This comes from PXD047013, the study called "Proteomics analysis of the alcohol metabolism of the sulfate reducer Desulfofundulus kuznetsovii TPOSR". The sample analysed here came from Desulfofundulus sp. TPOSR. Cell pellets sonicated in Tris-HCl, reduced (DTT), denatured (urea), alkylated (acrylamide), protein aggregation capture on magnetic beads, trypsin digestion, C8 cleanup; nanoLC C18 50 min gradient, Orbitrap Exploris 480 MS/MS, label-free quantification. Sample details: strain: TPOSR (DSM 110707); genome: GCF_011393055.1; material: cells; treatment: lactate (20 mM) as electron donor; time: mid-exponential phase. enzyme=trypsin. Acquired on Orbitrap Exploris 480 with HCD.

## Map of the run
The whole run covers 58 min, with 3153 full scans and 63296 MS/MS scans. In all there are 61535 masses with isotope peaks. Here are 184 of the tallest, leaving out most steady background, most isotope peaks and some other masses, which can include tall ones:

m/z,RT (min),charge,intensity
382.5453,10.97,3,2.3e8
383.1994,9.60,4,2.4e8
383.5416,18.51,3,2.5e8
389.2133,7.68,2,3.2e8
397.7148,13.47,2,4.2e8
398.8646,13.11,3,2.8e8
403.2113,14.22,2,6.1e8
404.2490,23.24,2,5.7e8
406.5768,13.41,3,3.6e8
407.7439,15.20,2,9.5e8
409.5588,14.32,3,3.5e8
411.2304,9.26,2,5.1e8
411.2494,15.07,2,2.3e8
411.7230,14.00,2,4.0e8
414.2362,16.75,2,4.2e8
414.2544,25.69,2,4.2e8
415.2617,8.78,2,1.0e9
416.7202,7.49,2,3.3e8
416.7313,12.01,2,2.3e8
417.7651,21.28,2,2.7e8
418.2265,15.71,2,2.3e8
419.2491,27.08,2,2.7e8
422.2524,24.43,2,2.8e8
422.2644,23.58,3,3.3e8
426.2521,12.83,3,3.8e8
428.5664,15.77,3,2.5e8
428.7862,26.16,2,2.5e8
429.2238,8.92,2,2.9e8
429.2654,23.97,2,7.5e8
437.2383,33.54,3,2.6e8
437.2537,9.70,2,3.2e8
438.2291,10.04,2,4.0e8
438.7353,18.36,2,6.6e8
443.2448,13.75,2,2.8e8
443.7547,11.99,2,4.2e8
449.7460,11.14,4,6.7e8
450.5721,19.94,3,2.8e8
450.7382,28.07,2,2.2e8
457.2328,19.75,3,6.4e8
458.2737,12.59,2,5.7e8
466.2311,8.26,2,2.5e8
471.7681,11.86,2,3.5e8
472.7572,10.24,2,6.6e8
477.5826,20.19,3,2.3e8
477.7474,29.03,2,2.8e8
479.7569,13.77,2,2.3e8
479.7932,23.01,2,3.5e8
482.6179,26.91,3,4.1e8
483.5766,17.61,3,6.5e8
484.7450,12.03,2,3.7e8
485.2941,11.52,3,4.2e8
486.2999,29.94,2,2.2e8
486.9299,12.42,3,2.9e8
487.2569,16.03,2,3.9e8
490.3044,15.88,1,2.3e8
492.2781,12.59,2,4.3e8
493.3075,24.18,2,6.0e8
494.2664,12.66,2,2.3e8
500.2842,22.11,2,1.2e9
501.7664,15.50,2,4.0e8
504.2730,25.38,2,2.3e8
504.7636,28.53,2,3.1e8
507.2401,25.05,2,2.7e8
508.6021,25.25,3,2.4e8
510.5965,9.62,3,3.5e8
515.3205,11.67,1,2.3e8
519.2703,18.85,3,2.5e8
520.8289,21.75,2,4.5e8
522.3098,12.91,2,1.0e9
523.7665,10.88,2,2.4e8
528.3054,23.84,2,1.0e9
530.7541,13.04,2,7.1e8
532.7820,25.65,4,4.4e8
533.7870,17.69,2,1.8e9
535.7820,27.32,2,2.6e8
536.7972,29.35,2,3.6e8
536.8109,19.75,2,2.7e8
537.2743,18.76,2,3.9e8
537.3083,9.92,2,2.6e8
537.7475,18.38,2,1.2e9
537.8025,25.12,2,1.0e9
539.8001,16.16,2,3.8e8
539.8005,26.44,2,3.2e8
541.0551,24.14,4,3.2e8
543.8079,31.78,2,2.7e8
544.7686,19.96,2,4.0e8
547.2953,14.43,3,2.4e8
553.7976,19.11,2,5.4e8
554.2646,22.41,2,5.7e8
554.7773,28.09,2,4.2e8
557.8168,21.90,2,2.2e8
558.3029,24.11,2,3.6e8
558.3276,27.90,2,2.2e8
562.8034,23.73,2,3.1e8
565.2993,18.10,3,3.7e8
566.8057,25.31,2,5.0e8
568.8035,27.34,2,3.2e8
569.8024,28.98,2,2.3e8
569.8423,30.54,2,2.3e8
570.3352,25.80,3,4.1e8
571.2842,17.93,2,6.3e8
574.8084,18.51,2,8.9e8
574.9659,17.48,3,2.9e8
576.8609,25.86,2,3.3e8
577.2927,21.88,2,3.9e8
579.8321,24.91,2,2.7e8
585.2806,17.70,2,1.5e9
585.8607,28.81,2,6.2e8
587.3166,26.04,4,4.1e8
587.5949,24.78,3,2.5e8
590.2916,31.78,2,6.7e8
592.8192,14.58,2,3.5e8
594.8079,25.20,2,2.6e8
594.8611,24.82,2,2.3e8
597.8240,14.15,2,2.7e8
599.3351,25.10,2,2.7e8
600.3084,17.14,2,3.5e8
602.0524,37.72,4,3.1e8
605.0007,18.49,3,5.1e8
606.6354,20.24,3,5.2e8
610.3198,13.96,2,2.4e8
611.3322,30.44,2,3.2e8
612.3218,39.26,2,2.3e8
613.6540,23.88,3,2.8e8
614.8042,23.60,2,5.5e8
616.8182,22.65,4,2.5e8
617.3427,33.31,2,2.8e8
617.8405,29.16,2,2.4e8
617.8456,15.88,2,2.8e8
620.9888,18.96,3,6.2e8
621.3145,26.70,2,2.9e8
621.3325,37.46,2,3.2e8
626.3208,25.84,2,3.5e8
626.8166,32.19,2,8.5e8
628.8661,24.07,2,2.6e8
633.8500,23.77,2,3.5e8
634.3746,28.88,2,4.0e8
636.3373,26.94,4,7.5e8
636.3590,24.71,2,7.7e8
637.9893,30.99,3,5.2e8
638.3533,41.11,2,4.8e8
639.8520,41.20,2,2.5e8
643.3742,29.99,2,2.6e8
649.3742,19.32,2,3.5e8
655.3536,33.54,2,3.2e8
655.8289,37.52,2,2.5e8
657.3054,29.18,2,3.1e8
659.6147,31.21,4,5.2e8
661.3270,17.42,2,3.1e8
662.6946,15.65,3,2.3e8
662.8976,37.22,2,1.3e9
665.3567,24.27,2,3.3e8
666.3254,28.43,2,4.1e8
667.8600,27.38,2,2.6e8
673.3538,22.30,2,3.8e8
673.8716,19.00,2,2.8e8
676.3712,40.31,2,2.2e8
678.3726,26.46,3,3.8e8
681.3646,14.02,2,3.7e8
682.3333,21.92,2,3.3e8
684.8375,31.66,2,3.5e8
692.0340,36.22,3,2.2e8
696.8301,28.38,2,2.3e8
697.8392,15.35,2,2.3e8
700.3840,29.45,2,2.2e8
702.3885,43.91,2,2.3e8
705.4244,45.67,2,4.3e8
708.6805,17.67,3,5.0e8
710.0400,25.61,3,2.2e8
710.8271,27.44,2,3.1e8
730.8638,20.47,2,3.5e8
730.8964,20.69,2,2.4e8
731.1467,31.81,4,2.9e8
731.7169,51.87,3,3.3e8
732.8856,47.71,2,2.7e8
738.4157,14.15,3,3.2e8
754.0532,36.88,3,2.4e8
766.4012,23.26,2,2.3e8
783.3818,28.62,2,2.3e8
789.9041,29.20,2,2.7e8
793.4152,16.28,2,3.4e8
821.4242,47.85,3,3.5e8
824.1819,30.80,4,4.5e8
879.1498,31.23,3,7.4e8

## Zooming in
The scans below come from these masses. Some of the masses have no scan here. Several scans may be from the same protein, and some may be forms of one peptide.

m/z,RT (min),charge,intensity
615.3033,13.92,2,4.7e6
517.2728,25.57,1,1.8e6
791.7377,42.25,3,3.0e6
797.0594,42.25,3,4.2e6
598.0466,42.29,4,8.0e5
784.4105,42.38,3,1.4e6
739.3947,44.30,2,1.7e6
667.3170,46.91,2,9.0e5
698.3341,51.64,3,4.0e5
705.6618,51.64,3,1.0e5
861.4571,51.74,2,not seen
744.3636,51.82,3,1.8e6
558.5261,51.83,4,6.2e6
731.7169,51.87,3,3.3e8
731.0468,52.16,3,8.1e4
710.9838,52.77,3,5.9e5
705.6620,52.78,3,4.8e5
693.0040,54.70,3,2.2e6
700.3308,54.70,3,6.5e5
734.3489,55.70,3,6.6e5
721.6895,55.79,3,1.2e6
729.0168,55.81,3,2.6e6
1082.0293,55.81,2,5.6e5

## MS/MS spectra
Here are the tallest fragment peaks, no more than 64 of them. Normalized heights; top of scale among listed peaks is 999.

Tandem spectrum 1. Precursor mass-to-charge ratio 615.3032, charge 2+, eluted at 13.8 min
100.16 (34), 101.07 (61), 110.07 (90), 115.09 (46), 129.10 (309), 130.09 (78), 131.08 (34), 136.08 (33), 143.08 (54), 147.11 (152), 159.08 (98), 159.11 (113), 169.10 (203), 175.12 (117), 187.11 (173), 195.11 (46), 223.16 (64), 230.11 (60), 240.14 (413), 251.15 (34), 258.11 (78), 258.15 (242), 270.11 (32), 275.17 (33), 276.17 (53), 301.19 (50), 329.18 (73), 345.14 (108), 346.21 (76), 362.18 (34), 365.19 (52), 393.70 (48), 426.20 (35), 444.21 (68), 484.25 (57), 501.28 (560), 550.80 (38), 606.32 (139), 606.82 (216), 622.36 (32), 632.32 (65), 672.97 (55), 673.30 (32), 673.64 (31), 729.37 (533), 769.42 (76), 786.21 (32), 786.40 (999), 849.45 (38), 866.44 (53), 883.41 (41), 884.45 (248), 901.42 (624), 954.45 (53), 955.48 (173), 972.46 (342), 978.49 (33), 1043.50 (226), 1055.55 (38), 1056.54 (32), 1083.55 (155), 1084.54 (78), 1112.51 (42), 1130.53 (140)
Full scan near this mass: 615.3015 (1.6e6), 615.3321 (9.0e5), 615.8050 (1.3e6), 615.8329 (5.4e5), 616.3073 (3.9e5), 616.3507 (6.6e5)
Matched peaks:
y1 +R 175.12
y2 +T 276.17
y4 +PQ 501.28
y5 +M 632.32
y6 +P 729.37
y6 2+ 365.19
y7 +G 786.40
y7 2+ 393.70
y8 +D 901.42
y9 +A 972.46
y10 +A 1043.50
y11 +S 1130.53
b2 +VS 187.11
b3 +A 258.15
b4 +A 329.18
b5 +D 444.21
b10 954.45
y4-NH3 484.25
y8-H2O 883.41
y11-H2O 1112.51
b2-H2O 169.10
b3-H2O 240.14
b5-H2O 426.20
a2 159.11
a4 301.19
int AA-CO 115.09
int SA-CO 131.08
int AA 143.08
int SA 159.08
int QT 230.11
int AAD 258.11
int DGP 270.11
int SAAD 345.14
imm(Q) 101.07
Assignment: VSAADGPMPQTR (0.99)
Source protein: Elongation factor Tu (tuf, A0A1M6M036, Desulfofundulus thermosubterraneus)

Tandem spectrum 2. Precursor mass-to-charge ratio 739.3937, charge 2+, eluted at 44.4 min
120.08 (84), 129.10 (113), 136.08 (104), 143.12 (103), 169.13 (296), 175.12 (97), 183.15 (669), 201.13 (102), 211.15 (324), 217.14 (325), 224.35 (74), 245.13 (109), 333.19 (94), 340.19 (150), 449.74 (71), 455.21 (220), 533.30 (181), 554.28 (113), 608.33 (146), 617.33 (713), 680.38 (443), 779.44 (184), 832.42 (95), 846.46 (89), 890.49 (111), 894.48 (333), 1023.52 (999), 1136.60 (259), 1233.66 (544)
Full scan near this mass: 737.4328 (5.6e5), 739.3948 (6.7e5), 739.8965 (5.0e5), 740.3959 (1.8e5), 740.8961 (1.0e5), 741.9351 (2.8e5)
Matched peaks:
y1 +R 175.12
y3 +TG 333.19
y5 +SI 533.30
y6 +F 680.38
y7 +V 779.44
y8 +D 894.48
y9 +E 1023.52
y10 +I 1136.60
y11 +P 1233.66
y11 2+ 617.33
b2 +LM 245.13
y11-H2O 2+ 608.33
a2 217.14
int PI-CO 183.15
int SI 201.13
int PI 211.15
int PIE 340.19
int PIED 455.21
int PIEDV 554.28
imm(F) 120.08
Assignment: LMPIEDVFSITGR (0.99)
Source protein: Elongation factor Tu (tuf, A0A1M6M036, Desulfofundulus thermosubterraneus)

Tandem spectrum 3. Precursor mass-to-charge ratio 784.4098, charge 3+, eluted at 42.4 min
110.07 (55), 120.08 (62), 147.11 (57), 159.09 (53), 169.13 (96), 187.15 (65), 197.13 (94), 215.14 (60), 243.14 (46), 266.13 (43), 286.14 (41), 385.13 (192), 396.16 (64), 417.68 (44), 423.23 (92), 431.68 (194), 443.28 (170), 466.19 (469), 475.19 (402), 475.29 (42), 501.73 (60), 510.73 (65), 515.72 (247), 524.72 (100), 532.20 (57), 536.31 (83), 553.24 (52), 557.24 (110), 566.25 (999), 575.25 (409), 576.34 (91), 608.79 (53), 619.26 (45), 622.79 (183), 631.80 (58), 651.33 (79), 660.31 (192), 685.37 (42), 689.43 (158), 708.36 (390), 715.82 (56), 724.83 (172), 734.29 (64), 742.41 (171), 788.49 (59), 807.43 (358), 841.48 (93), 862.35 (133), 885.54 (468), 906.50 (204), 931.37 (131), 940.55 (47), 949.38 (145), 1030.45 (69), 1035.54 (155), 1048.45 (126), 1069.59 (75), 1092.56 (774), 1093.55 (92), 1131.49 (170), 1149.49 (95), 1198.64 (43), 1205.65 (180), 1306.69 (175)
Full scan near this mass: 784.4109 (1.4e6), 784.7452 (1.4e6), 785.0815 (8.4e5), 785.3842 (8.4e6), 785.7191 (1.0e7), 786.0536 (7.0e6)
Matched peaks:
y1 +K 147.11
y5 475.29
y6 +T 576.34
y7 +I 689.43
y8 +V 788.49
y9 +P 885.54
y9 2+ 443.28
b2 +EL 243.14
a2 215.14
imm(F) 120.08
Assignment: ELLSTYEFPGDDVPVITGSALK (0.90)
Source protein: Elongation factor Tu (tuf, A0A1M6M036, Desulfofundulus thermosubterraneus)

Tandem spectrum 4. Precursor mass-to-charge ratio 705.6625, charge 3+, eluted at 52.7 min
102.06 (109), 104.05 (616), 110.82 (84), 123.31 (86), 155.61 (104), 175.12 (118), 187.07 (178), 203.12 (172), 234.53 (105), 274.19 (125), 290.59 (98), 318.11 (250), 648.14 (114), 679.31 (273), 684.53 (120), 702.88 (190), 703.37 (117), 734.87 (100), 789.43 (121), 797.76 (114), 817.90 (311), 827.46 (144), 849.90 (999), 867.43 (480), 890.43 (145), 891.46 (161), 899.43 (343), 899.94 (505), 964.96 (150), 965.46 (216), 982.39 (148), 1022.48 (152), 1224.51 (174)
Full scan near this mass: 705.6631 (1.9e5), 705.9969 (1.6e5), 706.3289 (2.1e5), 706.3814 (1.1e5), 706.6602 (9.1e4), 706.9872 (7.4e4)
Matched peaks:
y1 +R 175.12
y2 +V 274.19
y5 +EM(ox)E 679.31
y7 +LV 891.46
y12 2+ 734.87
y14 2+ +DD 849.90
y15 2+ +V 899.43
y16 2+ +M 964.96
y17 2+ +D 1022.48
b2 +AD 187.07
b3 +M 318.11
b9 982.39
b11 +LE 1224.51
y7-CH4SO 827.46
y12-CH4SO 2+ 702.88
y14-CH4SO 2+ 817.90
y15-CH4SO 2+ 867.43
y15-H2O 2+ 890.43
imm(E) 102.06
imm(M) 104.05
y15 2+ 13C 899.94
y16 2+ 13C 965.46
Assignment: ADMVDDAELLELVEM(ox)EVR and a sodium ion in place of a proton (+21.982 Da), position not fixed by the fragments (0.90)
Source protein: Elongation factor Tu (tuf, A0A1M6M036, Desulfofundulus thermosubterraneus)

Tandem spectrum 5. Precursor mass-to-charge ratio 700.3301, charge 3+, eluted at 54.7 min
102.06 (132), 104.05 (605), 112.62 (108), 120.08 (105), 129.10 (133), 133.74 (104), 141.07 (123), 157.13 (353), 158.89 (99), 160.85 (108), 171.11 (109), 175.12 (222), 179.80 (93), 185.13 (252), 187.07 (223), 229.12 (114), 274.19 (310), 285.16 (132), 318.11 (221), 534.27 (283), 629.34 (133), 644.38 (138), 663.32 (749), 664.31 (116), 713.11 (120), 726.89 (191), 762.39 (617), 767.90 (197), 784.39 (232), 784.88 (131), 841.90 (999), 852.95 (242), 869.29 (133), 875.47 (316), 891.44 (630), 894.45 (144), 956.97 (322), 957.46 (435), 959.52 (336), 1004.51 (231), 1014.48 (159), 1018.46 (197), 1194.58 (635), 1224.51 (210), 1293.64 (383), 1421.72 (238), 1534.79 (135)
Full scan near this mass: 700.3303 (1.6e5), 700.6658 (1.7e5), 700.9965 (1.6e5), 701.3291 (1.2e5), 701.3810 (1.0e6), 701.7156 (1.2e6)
Against scan 4, the neutral mass is about 16.00 Da lighter. The peaks in common include that scan's b2, b3, b11, y1 and y2. Moved by the same mass, divided by the ion's charge: scan 4's y5 to 663.32, y7 to 875.47, y14 2+ to 841.90, y15 2+ to 891.44, y16 2+ to 956.97.
Matched peaks:
y1 +R 175.12
y2 +V 274.19
y4 +ME 534.27
y5 +E 663.32
y6 +V 762.39
y7 +L 875.47
y8 +E 1004.51
y13 2+ 784.39
y14 2+ +D 841.90
y15 2+ +V 891.44
y16 2+ +M 956.97
y17 2+ +D 1014.48
b2 +AD 187.07
b3 +M 318.11
b11 1224.51
int VE 229.12
imm(E) 102.06
imm(M) 104.05
y16 2+ 13C 957.46
Assignment: ADMVDDAELLELVEMEVR plus a sodium ion in place of a proton (+21.982 Da), site not determined (0.90)
Source protein: Elongation factor Tu (tuf, A0A1M6M036, Desulfofundulus thermosubterraneus)

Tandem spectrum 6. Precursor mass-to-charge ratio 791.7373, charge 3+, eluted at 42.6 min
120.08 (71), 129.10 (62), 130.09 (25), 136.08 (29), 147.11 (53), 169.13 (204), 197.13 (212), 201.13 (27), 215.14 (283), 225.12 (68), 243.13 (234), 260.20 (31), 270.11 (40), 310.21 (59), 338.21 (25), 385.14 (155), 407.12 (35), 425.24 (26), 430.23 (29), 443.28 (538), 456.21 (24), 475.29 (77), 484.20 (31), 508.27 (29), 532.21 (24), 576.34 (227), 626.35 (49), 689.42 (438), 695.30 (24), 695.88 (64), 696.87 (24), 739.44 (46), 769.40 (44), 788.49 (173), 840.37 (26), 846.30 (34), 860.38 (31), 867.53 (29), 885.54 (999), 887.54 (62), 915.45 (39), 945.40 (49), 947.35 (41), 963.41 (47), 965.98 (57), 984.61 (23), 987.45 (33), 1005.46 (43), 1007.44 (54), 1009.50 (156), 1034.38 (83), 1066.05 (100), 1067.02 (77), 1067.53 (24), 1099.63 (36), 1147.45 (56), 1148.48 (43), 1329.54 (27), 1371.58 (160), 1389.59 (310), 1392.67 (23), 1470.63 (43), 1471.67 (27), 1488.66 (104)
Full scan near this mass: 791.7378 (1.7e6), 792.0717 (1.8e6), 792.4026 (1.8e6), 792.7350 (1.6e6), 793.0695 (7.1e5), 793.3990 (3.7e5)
Relative to scan 3, the neutral mass is about 21.98 Da heavier. Recurring here: scan 3's b2, y1, y5, y6, y7, y8, y9 and y9 2+.
Matched peaks:
y1 +K 147.11
y2 +L 260.20
y5 +GSA 475.29
y6 +T 576.34
y7 +I 689.42
y8 +V 788.49
y9 +P 885.54
y9 2+ 443.28
y10 +V 984.61
y11 +D 1099.63
y17 2+ 915.45
y18 2+ +T 965.98
y19 2+ +S 1009.50
y20 2+ +L 1066.05
b2 +EL 243.13
b8 1005.46
b12 1389.59
b13 +V 1488.66
y1-H2O 129.10
y1-NH3 130.09
y4-NH3 2+ 201.13
y9-H2O 867.53
b2-H2O 225.12
b3-H2O 338.21
b4-H2O 425.24
b7-H2O 840.37
b8-H2O 987.45
b12-H2O 1371.58
b13-H2O 1470.63
a2 215.14
int VP-CO 169.13
int VP 197.13
int PGD 270.11
int PVI 310.21
int PGDD 385.14
int PGDDV 484.20
imm(F) 120.08
imm(Y) 136.08
Assignment: ELLSTYEFPGDDVPVITGSALK with a sodium ion in place of a proton (+21.982 Da) (unlocalised) (0.90)
Source protein: Elongation factor Tu (tuf, A0A1M6M036, Desulfofundulus thermosubterraneus)

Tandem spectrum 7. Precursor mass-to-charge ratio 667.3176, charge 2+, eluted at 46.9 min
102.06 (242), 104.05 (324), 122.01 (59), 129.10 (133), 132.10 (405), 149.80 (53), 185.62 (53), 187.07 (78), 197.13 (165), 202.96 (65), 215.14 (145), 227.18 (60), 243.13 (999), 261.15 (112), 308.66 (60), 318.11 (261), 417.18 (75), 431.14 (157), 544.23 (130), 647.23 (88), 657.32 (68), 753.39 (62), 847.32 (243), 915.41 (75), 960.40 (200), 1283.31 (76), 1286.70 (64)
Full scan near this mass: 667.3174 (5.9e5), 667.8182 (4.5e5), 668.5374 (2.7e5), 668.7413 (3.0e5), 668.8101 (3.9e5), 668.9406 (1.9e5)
Matched peaks:
y1 +L 132.10
y2 +E 261.15
b2 +AD 187.07
b3 +M 318.11
b4 +V 417.18
b6 +DD 647.23
b8 +AE 847.32
b9 +L 960.40
y2-H2O 243.13
int LL 227.18
int DDAE 431.14
imm(E) 102.06
imm(M) 104.05
Assignment: ADMVDDAELLEL (0.99)
Source protein: Elongation factor Tu (tuf, A0A1M6M036, Desulfofundulus thermosubterraneus)

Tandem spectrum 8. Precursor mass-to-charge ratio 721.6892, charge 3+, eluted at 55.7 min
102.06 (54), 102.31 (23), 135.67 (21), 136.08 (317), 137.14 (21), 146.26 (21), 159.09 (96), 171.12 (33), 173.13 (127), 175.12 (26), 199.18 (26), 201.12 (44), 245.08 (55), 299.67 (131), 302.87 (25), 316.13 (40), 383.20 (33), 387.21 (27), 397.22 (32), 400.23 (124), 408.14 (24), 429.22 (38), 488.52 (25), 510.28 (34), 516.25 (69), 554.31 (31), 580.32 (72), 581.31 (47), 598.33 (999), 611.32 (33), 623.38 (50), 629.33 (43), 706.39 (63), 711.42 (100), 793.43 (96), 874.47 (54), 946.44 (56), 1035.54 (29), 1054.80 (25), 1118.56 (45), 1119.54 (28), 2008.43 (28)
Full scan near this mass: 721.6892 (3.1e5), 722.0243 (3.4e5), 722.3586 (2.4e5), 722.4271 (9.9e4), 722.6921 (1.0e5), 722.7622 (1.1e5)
Matched peaks:
y1 +R 175.12
y3 +PQ 400.23
y5 +PT 598.33
y5 2+ 299.67
y6 +I 711.42
y7 +Y 874.47
y9 +DE 1118.56
b2 +SI 201.12
b3 +W 387.21
b4 +E 516.25
b5 +L 629.33
b8 +MDA 946.44
y3-NH3 383.20
y5-H2O 580.32
y5-NH3 581.31
b5-H2O 611.32
a2 173.13
int AV 171.12
int DE 245.08
int WE 316.13
int DEY 408.14
int IWE 429.22
imm(E) 102.06
imm(Y) 136.08
imm(W) 159.09
Assignment: SIWELMDAVDEYIPTPQR (0.99)
Source protein: Elongation factor Tu (tuf, A0A1M6M036, Desulfofundulus thermosubterraneus)

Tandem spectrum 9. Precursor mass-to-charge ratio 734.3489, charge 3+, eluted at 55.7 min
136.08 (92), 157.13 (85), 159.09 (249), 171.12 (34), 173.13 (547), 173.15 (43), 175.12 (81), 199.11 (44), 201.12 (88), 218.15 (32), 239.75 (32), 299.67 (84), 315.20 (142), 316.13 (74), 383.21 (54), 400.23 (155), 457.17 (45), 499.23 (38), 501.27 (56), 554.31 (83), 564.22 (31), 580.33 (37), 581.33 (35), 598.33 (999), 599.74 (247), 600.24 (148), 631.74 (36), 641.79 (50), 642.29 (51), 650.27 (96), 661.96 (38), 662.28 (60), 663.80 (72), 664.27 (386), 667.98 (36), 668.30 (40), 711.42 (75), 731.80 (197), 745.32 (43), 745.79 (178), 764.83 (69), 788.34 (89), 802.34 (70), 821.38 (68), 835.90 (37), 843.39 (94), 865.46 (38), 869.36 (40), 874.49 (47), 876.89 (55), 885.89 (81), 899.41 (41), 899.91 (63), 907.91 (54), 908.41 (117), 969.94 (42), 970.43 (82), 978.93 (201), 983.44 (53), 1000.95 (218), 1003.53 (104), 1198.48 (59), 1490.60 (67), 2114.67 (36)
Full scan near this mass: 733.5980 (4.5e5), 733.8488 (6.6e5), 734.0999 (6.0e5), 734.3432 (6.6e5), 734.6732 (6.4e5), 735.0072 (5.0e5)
Compared with scan 8, this peptide measures about 37.98 Da heavier. Recurring here: scan 8's b2, y1, y3, y5, y5 2+, y6 and y7.
Matched peaks:
y1 +R 175.12
y3 +PQ 400.23
y4 +T 501.27
y5 +P 598.33
y5 2+ 299.67
y6 +I 711.42
y7 +Y 874.49
y8 +E 1003.53
y14 2+ 843.39
y15 2+ +E 907.91
y16 2+ +W 1000.95
b2 +SI 201.12
b10 1198.48
b12 +EY 1490.60
y3-NH3 383.21
y5-H2O 580.33
y15-NH3 2+ 899.41
a2 173.13
int AV 171.12
int PT 199.11
int WE 316.13
imm(Y) 136.08
imm(W) 159.09
y15-NH3 2+ 13C 899.91
y15 2+ 13C 908.41
Assignment: SIWELM(ox)DAVDEYIPTPQR and a sodium ion in place of a proton (+21.982 Da), position not fixed by the fragments (0.75) / SIW(ox)ELMDAVDEYIPTPQR with a sodium ion in place of a proton (+21.982 Da); the site is not settled (0.15)
The peaks do not settle the modification site.
Source protein: Elongation factor Tu (tuf, A0A1M6M036, Desulfofundulus thermosubterraneus)

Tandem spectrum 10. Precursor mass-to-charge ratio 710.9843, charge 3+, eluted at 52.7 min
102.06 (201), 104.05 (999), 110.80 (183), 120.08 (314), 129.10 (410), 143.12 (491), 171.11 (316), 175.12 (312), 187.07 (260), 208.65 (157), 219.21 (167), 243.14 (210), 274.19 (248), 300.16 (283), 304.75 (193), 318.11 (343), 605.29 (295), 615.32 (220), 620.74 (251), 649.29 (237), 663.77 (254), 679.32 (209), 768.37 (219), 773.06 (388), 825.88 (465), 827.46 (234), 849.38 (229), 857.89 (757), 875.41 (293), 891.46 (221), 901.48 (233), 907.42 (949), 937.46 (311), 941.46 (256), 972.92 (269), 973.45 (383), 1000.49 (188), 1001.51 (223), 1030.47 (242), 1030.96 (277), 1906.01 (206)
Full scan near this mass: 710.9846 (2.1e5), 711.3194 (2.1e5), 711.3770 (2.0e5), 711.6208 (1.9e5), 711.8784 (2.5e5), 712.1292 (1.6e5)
Matched peaks:
y1 +R 175.12
y2 +V 274.19
y5 +EM(ox)E 679.32
y7 +LV 891.46
y14 2+ 857.89
y15 2+ +V 907.42
y15 3+ 605.29
y16 2+ +M 972.92
y17 2+ +D 1030.47
b2 +AD 187.07
b3 +M 318.11
y10-NH3 2+ 615.32
y14-NH3 2+ 849.38
imm(E) 102.06
imm(M) 104.05
Assignment: ADMVDDAELLELVEM(ox)EVR plus a calcium ion in place of two protons (+37.947 Da), site not determined (0.40) / other (0.60)
Source protein: Elongation factor Tu (tuf, A0A1M6M036, Desulfofundulus thermosubterraneus), if the peptide is right

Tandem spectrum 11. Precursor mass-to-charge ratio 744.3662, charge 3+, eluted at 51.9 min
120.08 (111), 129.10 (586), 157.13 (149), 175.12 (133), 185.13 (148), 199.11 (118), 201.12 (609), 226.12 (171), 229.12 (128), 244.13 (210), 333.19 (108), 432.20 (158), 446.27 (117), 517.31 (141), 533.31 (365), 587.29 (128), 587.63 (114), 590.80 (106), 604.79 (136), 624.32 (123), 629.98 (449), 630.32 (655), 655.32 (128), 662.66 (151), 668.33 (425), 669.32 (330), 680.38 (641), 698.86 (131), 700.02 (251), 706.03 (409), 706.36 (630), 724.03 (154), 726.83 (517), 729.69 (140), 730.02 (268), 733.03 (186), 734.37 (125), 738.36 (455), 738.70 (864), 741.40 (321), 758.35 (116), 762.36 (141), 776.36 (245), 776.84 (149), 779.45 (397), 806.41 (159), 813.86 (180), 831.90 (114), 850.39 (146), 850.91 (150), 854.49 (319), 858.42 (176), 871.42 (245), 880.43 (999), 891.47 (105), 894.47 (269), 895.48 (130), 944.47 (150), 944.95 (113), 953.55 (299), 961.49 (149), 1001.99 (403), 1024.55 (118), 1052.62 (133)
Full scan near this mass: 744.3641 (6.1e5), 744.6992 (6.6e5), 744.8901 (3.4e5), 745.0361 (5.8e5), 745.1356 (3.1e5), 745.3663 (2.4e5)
Compared with scan 2, the neutral mass is about 753.30 Da heavier. The peaks in common include that scan's y1, y3, y5, y6, y7 and y8.
Matched peaks:
y1 +R 175.12
y3 +TG 333.19
y4 +I 446.27
y5 +S 533.31
y6 +F 680.38
y7 +V 779.45
y8 +D 894.47
y14 2+ 831.90
y15 2+ +P 880.43
y16 2+ +K 944.47
y16 3+ 629.98
y17 2+ +D 1001.99
y18 3+ +I 706.03
b2 +DI 229.12
b11 2+ 669.32
b12 2+ +D 726.83
b13 2+ +V 776.36
y15-H2O 2+ 871.42
a2 201.12
precursor-H2O 3+ 738.36
precursor-NH3 3+ 738.70
int DK 244.13
imm(F) 120.08
y16 3+ 13C 630.32
y18 3+ 13C 706.36
Assignment: DIDKPFLMPIEDVFSITGR with a calcium ion in place of two protons (+37.947 Da) (unlocalised) (0.90)
Source protein: Elongation factor Tu (tuf, A0A1M6M036, Desulfofundulus thermosubterraneus)

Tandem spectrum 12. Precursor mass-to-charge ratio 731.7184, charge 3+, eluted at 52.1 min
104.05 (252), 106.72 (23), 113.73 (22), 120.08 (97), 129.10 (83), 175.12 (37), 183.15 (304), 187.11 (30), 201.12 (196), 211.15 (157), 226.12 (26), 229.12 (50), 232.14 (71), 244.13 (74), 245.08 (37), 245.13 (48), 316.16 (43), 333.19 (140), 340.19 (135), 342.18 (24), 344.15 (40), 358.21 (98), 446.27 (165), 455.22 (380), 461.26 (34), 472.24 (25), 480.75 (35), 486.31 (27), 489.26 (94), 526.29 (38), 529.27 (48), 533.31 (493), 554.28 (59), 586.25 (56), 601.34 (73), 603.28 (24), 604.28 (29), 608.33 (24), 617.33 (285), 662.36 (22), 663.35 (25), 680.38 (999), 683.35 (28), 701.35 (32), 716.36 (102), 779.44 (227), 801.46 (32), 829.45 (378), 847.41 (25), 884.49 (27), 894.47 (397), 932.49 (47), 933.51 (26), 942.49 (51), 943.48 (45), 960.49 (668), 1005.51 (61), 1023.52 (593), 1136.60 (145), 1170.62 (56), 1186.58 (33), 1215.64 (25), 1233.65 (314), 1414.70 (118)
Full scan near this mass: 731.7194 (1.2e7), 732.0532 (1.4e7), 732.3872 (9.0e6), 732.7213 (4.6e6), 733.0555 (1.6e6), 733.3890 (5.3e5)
Compared with scan 11, the neutral mass is about 37.94 Da lighter. The peaks in common include scan 11's b2, y1, y3, y4, y5, y6, y7 and y8.
Matched peaks:
y1 +R 175.12
y2 +G 232.14
y3 +T 333.19
y4 +I 446.27
y5 +S 533.31
y6 +F 680.38
y7 +V 779.44
y8 +D 894.47
y9 +E 1023.52
y10 +I 1136.60
y11 +P 1233.65
y11 2+ 617.33
b2 +DI 229.12
b3 +D 344.15
b4 +K 472.24
b6 +PF 716.36
b7 +L 829.45
b8 +M 960.49
b8 2+ 480.75
b9 2+ +P 529.27
b10 +I 1170.62
b12 +ED 1414.70
y3-NH3 316.16
y6-H2O 662.36
y6-NH3 663.35
y9-H2O 1005.51
y11-H2O 1215.64
y11-H2O 2+ 608.33
b4-NH3 455.22
b8-H2O 942.49
a2 201.12
int PI-CO 183.15
int PI 211.15
int DK 244.13
int ED 245.08
int PF 245.13
int PIE 340.19
int LMP 342.18
int PFL 358.21
int KPFL 486.31
int PFLM 489.26
int PIEDV 554.28
int PIEDVF 701.35
imm(M) 104.05
imm(F) 120.08
Assignment: DIDKPFLMPIEDVFSITGR (0.99)
Source protein: Elongation factor Tu (tuf, A0A1M6M036, Desulfofundulus thermosubterraneus)

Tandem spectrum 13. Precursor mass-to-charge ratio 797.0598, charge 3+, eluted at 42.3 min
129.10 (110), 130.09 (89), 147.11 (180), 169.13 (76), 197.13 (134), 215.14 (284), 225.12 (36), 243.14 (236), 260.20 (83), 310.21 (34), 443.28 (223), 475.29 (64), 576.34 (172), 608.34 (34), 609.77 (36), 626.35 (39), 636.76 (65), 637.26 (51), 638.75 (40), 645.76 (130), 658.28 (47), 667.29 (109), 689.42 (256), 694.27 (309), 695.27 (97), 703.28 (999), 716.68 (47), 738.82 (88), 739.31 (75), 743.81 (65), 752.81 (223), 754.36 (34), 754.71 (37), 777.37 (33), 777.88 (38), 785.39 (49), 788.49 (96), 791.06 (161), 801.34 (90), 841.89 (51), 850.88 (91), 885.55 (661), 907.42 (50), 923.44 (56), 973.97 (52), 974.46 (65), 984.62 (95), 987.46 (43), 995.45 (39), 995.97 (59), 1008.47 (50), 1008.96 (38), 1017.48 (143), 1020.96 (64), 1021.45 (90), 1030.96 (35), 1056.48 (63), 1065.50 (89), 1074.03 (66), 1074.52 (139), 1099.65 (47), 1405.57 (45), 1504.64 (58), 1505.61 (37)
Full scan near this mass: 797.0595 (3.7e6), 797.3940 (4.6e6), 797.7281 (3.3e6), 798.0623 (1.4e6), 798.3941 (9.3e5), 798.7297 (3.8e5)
Against scan 3, the neutral mass is about 37.95 Da heavier. Shared peaks include scan 3's b2, y1, y5, y6, y7, y8, y9 and y9 2+.
Matched peaks:
y1 +K 147.11
y2 +L 260.20
y5 +GSA 475.29
y6 +T 576.34
y7 +I 689.42
y8 +V 788.49
y9 +P 885.55
y9 2+ 443.28
y10 +V 984.62
y11 +D 1099.65
y17 2+ 923.44
y18 2+ +T 973.97
y19 2+ +S 1017.48
y20 2+ +L 1074.03
b2 +EL 243.14
b12 1405.57
b13 +V 1504.64
y1-H2O 129.10
y1-NH3 130.09
y19-H2O 2+ 1008.47
y19-NH3 2+ 1008.96
y20-NH3 2+ 1065.50
b2-H2O 225.12
a2 215.14
precursor-H2O 3+ 791.06
int VP-CO 169.13
int VP 197.13
Assignment: ELLSTYEFPGDDVPVITGSALK with a calcium ion in place of two protons (+37.947 Da); the site is not settled (0.90)
Source protein: Elongation factor Tu (tuf, A0A1M6M036, Desulfofundulus thermosubterraneus)

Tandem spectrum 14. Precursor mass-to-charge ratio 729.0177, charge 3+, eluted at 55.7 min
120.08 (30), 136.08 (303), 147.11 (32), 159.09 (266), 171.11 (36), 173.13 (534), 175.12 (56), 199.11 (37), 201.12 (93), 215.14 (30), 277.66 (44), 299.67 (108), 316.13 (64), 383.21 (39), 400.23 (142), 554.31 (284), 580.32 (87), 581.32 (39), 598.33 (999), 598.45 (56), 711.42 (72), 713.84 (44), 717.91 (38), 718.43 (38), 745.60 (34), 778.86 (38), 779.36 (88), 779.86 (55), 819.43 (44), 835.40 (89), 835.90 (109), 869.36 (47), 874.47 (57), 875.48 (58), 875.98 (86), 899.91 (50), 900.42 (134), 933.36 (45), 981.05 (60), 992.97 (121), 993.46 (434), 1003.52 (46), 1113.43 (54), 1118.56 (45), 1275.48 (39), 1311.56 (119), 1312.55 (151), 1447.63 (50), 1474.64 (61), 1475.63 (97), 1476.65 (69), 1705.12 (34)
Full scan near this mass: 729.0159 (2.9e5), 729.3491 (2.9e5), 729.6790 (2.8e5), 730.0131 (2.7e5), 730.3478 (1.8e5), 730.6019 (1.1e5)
Compared with scan 8, this peptide measures about 21.99 Da heavier. Shared peaks include that scan's b2, y1, y3, y5, y5 2+, y6, y7 and y9.
Matched peaks:
y1 +R 175.12
y3 +PQ 400.23
y5 +PT 598.33
y5 2+ 299.67
y6 +I 711.42
y7 +Y 874.47
y8 +E 1003.52
y9 +D 1118.56
y13 2+ 778.86
y14 2+ +L 835.40
y15 2+ +E 899.91
y16 2+ +W 992.97
b2 +SI 201.12
b11 1311.56
b12 +Y 1474.64
y3-NH3 383.21
y5-H2O 580.32
y5-NH3 581.32
a2 173.13
int AV 171.11
int PT 199.11
int WE 316.13
imm(Y) 136.08
imm(W) 159.09
y14 2+ 13C 835.90
y7 13C 875.48
b12 13C 1475.63
Assignment: SIWELMDAVDEYIPTPQR, carrying a sodium ion in place of a proton (+21.982 Da) at an undetermined site (0.90)
Source protein: Elongation factor Tu (tuf, A0A1M6M036, Desulfofundulus thermosubterraneus)

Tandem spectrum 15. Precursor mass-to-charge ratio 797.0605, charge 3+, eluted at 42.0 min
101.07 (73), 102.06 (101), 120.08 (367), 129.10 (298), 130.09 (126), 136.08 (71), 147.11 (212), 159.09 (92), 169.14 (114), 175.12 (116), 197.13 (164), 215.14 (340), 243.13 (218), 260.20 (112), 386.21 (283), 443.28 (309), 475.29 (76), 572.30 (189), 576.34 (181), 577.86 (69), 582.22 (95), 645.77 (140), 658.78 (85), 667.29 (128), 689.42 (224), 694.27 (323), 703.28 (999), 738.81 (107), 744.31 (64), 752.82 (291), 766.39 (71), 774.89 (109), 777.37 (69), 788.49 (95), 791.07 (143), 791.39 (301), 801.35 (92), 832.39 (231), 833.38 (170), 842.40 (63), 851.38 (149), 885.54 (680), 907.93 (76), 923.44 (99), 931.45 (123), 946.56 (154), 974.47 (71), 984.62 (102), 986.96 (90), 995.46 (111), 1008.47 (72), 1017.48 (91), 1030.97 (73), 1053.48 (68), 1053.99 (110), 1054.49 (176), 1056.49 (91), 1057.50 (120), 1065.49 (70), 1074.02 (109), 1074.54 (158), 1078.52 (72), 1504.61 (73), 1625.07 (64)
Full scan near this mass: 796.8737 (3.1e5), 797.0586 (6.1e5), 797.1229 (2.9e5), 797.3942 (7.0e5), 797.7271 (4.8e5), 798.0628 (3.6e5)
Against scan 3, the neutral mass is about 37.95 Da heavier. Shared peaks include scan 3's b2, y1, y5, y6, y7, y8, y9 and y9 2+.
Matched peaks:
y1 +K 147.11
y2 +L 260.20
y5 +GSA 475.29
y6 +T 576.34
y7 +I 689.42
y8 +V 788.49
y9 +P 885.54
y9 2+ 443.28
y10 +V 984.62
y15 2+ 777.37
y17 2+ +YE 923.44
y19 2+ +ST 1017.48
y20 2+ +L 1074.02
b2 +EL 243.13
b13 1504.61
y1-H2O 129.10
y1-NH3 130.09
y19-H2O 2+ 1008.47
a1 102.06
a2 215.14
precursor-H2O 3+ 791.07
precursor-NH3 3+ 791.39
int VP-CO 169.14
int VP 197.13
imm(F) 120.08
imm(Y) 136.08
Assignment: ELLSTYEFPGDDVPVITGSALK and a potassium ion in place of a proton (+37.956 Da), position not fixed by the fragments (0.90)
Source protein: Elongation factor Tu (tuf, A0A1M6M036, Desulfofundulus thermosubterraneus)

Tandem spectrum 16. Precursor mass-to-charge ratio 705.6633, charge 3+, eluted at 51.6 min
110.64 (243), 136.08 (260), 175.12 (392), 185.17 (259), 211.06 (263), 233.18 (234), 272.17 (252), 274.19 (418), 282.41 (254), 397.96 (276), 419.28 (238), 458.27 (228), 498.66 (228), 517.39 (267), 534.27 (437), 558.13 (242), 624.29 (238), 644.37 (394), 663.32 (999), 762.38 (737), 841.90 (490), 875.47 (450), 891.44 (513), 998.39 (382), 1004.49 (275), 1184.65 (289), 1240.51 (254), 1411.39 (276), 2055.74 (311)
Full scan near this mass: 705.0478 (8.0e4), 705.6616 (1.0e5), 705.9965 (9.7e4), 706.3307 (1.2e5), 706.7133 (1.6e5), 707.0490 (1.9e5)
Compared with scan 5, the neutral mass is about 16.00 Da heavier. Shared peaks include that scan's y2, y4, y5, y6, y7, y8, y14 2+ and y15 2+. Shifted by that mass: that scan's b11 to 1240.51.
Matched peaks:
y1 +R 175.12
y2 +V 274.19
y4 +ME 534.27
y5 +E 663.32
y6 +V 762.38
y7 +L 875.47
y8 +E 1004.49
y14 2+ 841.90
y15 2+ +V 891.44
b9 998.39
b11 +LE 1240.51
Assignment: ADM(ox)VDDAELLELVEMEVR plus a sodium ion in place of a proton (+21.982 Da), site not determined (0.90)
Source protein: Elongation factor Tu (tuf, A0A1M6M036, Desulfofundulus thermosubterraneus)

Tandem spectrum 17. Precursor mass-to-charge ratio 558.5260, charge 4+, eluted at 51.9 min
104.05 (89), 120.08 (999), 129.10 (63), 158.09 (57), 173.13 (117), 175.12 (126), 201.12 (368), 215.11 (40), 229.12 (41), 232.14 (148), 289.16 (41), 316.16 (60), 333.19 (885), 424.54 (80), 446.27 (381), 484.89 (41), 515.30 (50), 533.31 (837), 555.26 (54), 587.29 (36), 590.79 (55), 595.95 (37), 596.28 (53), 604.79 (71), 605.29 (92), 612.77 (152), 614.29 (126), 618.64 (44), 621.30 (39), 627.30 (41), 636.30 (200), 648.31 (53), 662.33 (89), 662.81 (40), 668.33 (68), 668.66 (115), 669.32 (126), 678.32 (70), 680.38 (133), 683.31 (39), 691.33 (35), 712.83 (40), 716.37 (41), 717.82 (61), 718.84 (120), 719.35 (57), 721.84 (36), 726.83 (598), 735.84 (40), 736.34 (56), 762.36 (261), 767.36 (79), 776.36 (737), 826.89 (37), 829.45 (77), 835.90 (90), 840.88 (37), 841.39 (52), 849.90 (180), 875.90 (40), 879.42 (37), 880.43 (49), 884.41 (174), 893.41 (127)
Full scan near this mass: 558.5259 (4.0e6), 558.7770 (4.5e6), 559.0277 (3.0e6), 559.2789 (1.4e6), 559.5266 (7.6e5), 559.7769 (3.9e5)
Matched peaks: nothing assigned
Assignment: none found

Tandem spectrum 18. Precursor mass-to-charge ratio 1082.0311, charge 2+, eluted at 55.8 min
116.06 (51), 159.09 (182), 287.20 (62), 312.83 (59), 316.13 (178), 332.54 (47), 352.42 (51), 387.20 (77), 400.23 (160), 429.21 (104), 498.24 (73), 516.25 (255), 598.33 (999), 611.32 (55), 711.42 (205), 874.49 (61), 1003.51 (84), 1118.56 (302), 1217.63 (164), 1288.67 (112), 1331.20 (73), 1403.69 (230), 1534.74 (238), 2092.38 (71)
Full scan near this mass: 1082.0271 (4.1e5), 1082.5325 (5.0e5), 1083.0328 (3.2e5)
The same neutral mass as scan 8, in a different charge state and at about the same time. The peaks in common include that scan's b3, b4, y3, y5, y6 and y9.
Matched peaks:
y3 +PQR 400.23
y5 +PT 598.33
y6 +I 711.42
y7 +Y 874.49
y8 +E 1003.51
y9 +D 1118.56
y10 +V 1217.63
y11 +A 1288.67
y12 +D 1403.69
y13 +M 1534.74
b3 +SIW 387.20
b4 +E 516.25
b4-H2O 498.24
b5-H2O 611.32
int WE 316.13
int IWE 429.21
imm(W) 159.09
Assignment: SIWELMDAVDEYIPTPQR (0.99)
Source protein: Elongation factor Tu (tuf, A0A1M6M036, Desulfofundulus thermosubterraneus)

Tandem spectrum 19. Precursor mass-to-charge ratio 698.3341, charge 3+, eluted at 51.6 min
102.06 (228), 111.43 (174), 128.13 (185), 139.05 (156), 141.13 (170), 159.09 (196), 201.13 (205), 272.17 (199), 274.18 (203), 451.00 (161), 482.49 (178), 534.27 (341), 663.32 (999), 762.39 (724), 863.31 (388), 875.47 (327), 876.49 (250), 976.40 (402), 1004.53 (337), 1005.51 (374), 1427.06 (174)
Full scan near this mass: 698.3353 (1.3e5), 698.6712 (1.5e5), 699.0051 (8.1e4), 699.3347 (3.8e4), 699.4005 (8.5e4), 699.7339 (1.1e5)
Compared with scan 16, the neutral mass is about 21.99 Da lighter. The peaks in common include that scan's y2, y4, y5, y6 and y7. Moved by the same mass: scan 16's b9 to 976.40.
Matched peaks:
y2 +VR 274.18
y4 +ME 534.27
y5 +E 663.32
y6 +V 762.39
y7 +L 875.47
y8 +E 1004.53
b8 863.31
b9 +L 976.40
imm(E) 102.06
Assignment: ADM(ox)VDDAELLELVEMEVR (0.90)
Source protein: Elongation factor Tu (tuf, A0A1M6M036, Desulfofundulus thermosubterraneus)

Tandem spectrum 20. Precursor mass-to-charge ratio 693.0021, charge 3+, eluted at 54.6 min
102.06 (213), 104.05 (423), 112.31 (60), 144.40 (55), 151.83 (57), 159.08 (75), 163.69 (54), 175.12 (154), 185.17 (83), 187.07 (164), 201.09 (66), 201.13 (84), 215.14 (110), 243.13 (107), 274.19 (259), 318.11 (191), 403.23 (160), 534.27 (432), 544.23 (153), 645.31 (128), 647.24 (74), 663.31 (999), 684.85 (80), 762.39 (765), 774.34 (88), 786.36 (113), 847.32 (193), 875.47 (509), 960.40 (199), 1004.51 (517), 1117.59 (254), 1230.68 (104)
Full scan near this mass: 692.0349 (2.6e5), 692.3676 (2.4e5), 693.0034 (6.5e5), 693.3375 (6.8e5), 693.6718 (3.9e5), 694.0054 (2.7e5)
Against scan 19, the neutral mass is about 16.00 Da lighter. Shared peaks include scan 19's y2, y4, y5, y6, y7 and y8. Shifted by that mass: scan 19's b8 to 847.32, b9 to 960.40.
Matched peaks:
y1 +R 175.12
y2 +V 274.19
y3 +E 403.23
y4 +M 534.27
y5 +E 663.31
y6 +V 762.39
y7 +L 875.47
y8 +E 1004.51
y9 +L 1117.59
y10 +L 1230.68
b2 +AD 187.07
b3 +M 318.11
b6 +VDD 647.24
b8 +AE 847.32
b9 +L 960.40
y5-H2O 645.31
a2 159.08
int AE 201.09
int EL-CO 215.14
int EL 243.13
imm(E) 102.06
imm(M) 104.05
Assignment: ADMVDDAELLELVEMEVR (0.99)
Source protein: Elongation factor Tu (tuf, A0A1M6M036, Desulfofundulus thermosubterraneus)

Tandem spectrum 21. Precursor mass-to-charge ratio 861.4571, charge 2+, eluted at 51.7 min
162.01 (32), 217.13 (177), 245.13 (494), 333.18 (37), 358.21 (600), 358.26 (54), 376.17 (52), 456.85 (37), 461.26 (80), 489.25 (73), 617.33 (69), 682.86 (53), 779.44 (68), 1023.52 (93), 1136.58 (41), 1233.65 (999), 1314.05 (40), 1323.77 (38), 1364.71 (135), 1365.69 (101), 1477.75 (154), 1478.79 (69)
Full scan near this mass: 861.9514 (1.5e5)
Against scan 2, the neutral mass is about 244.13 Da heavier. Recurring here: scan 2's y3, y7, y9, y11 and y11 2+. Shifted by that mass: scan 2's b2 to 489.25 (b4 here).
Matched peaks:
y3 +TGR 333.18
y7 779.44
y9 +ED 1023.52
y10 +I 1136.58
y11 +P 1233.65
y11 2+ 617.33
y12 +M 1364.71
y12 2+ 682.86
y13 +L 1477.75
b2 +PF 245.13
b3 +L 358.21
b4 +M 489.25
a2 217.13
a4 461.26
Assignment: PFLMPIEDVFSITGR (0.99)
Source protein: Elongation factor Tu (tuf, A0A1M6M036, Desulfofundulus thermosubterraneus)

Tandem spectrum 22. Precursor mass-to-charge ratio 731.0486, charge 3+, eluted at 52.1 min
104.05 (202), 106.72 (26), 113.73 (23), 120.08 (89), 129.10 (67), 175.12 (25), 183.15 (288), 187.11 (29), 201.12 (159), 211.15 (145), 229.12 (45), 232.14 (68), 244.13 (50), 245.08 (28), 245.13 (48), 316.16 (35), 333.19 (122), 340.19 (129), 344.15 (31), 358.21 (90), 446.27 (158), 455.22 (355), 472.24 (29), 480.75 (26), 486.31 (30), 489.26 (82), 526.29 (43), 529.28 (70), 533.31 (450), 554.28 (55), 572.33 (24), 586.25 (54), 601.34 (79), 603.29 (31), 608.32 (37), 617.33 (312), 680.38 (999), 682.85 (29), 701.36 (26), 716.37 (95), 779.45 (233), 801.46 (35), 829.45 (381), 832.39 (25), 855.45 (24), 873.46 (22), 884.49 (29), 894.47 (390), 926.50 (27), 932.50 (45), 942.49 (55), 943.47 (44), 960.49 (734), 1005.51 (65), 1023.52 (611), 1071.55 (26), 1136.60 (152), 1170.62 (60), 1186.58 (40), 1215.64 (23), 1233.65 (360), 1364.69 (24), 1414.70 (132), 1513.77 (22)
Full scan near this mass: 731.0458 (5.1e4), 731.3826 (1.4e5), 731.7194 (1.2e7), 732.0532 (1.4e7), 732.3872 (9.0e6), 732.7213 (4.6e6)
Matched peaks: nothing assigned
Assignment: unknown

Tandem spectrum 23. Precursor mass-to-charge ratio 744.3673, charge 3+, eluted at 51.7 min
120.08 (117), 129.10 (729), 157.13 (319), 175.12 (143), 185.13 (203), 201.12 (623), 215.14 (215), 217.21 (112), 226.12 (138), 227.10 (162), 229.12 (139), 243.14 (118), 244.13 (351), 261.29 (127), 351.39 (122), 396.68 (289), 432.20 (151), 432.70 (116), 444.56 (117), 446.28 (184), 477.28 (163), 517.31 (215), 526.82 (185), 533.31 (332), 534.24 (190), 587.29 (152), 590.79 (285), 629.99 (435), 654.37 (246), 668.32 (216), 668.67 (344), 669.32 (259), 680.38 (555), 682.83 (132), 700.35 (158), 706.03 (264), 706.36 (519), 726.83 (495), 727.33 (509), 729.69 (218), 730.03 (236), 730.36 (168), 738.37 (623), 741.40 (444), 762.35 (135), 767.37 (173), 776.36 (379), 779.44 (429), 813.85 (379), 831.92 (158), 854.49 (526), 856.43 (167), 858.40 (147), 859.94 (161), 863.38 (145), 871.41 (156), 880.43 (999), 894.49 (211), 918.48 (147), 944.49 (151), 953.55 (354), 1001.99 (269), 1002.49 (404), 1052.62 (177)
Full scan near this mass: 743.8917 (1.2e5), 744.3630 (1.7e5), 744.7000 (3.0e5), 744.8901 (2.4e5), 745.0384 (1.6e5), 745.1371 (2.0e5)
Compared with scan 12, the neutral mass is about 37.95 Da heavier. Shared peaks include that scan's b2, y1, y5, y6 and y7.
Matched peaks:
y1 +R 175.12
y5 533.31
y6 +F 680.38
y7 +V 779.44
y14 2+ 831.92
y15 2+ +P 880.43
y16 2+ +K 944.49
y16 3+ 629.99
y17 2+ +D 1001.99
y18 3+ +I 706.03
b2 +DI 229.12
b11 2+ 669.32
b12 2+ +D 726.83
b13 2+ +V 776.36
y15-H2O 2+ 871.41
b13-H2O 2+ 767.37
a2 201.12
precursor-H2O 3+ 738.37
imm(F) 120.08
y18 3+ 13C 706.36
b12 2+ 13C 727.33
y17 2+ 13C 1002.49
Assignment: DIDKPFLMPIEDVFSITGR, carrying a potassium ion in place of a proton (+37.956 Da) at an undetermined site (0.90)
Source protein: Elongation factor Tu (tuf, A0A1M6M036, Desulfofundulus thermosubterraneus)

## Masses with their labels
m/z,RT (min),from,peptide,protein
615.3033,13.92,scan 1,VSAADGPMPQTR,tuf
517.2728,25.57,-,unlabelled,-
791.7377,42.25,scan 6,"ELLSTYEFPGDDVPVITGSALK plus a sodium ion in place of a proton (+21.982 Da), site not determined",tuf
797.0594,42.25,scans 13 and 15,"ELLSTYEFPGDDVPVITGSALK plus a calcium ion in place of two protons (+37.947 Da), site not determined",tuf
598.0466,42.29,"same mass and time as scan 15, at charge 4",ELLSTYEFPGDDVPVITGSALK with a potassium ion in place of a proton (+37.956 Da) (unlocalised),tuf
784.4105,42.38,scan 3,ELLSTYEFPGDDVPVITGSALK,tuf
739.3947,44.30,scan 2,LMPIEDVFSITGR,tuf
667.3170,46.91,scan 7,ADMVDDAELLEL,tuf
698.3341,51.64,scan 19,ADM(ox)VDDAELLELVEMEVR,tuf
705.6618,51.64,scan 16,ADM(ox)VDDAELLELVEMEVR with a sodium ion in place of a proton (+21.982 Da); the site is not settled,tuf
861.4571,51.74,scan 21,PFLMPIEDVFSITGR,tuf
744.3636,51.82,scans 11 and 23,DIDKPFLMPIEDVFSITGR with a calcium ion in place of two protons (+37.947 Da); the site is not settled,tuf
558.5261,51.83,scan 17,unlabelled,-
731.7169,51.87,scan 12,DIDKPFLMPIEDVFSITGR,tuf
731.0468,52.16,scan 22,unlabelled,-
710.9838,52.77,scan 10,"ADMVDDAELLELVEM(ox)EVR, carrying a calcium ion in place of two protons (+37.947 Da) at an undetermined site (only a guess)","tuf, if the peptide is right"
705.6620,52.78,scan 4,ADMVDDAELLELVEM(ox)EVR with a sodium ion in place of a proton (+21.982 Da); the site is not settled,tuf
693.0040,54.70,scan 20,ADMVDDAELLELVEMEVR,tuf
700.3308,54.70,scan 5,"ADMVDDAELLELVEMEVR and a sodium ion in place of a proton (+21.982 Da), position not fixed by the fragments",tuf
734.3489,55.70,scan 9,SIWELM(ox)DAVDEYIPTPQR with a sodium ion in place of a proton (+21.982 Da) (unlocalised) (site uncertain),tuf
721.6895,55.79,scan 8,SIWELMDAVDEYIPTPQR,tuf
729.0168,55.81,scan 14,SIWELMDAVDEYIPTPQR with a sodium ion in place of a proton (+21.982 Da) (unlocalised),tuf
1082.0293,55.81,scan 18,SIWELMDAVDEYIPTPQR,tuf

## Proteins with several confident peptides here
- Scans 1, 2, 3, 4, 5, 6, 7, 8, 9, 11, 12, 13, 14, 15, 16, 18, 19, 20, 21 and 23: 8 peptides of Elongation factor Tu (tuf, A0A1M6M036, Desulfofundulus thermosubterraneus). These scans cover residues 106-117, 138-177 and 193-229 of its 400 residues. Scan 10 may belong here too.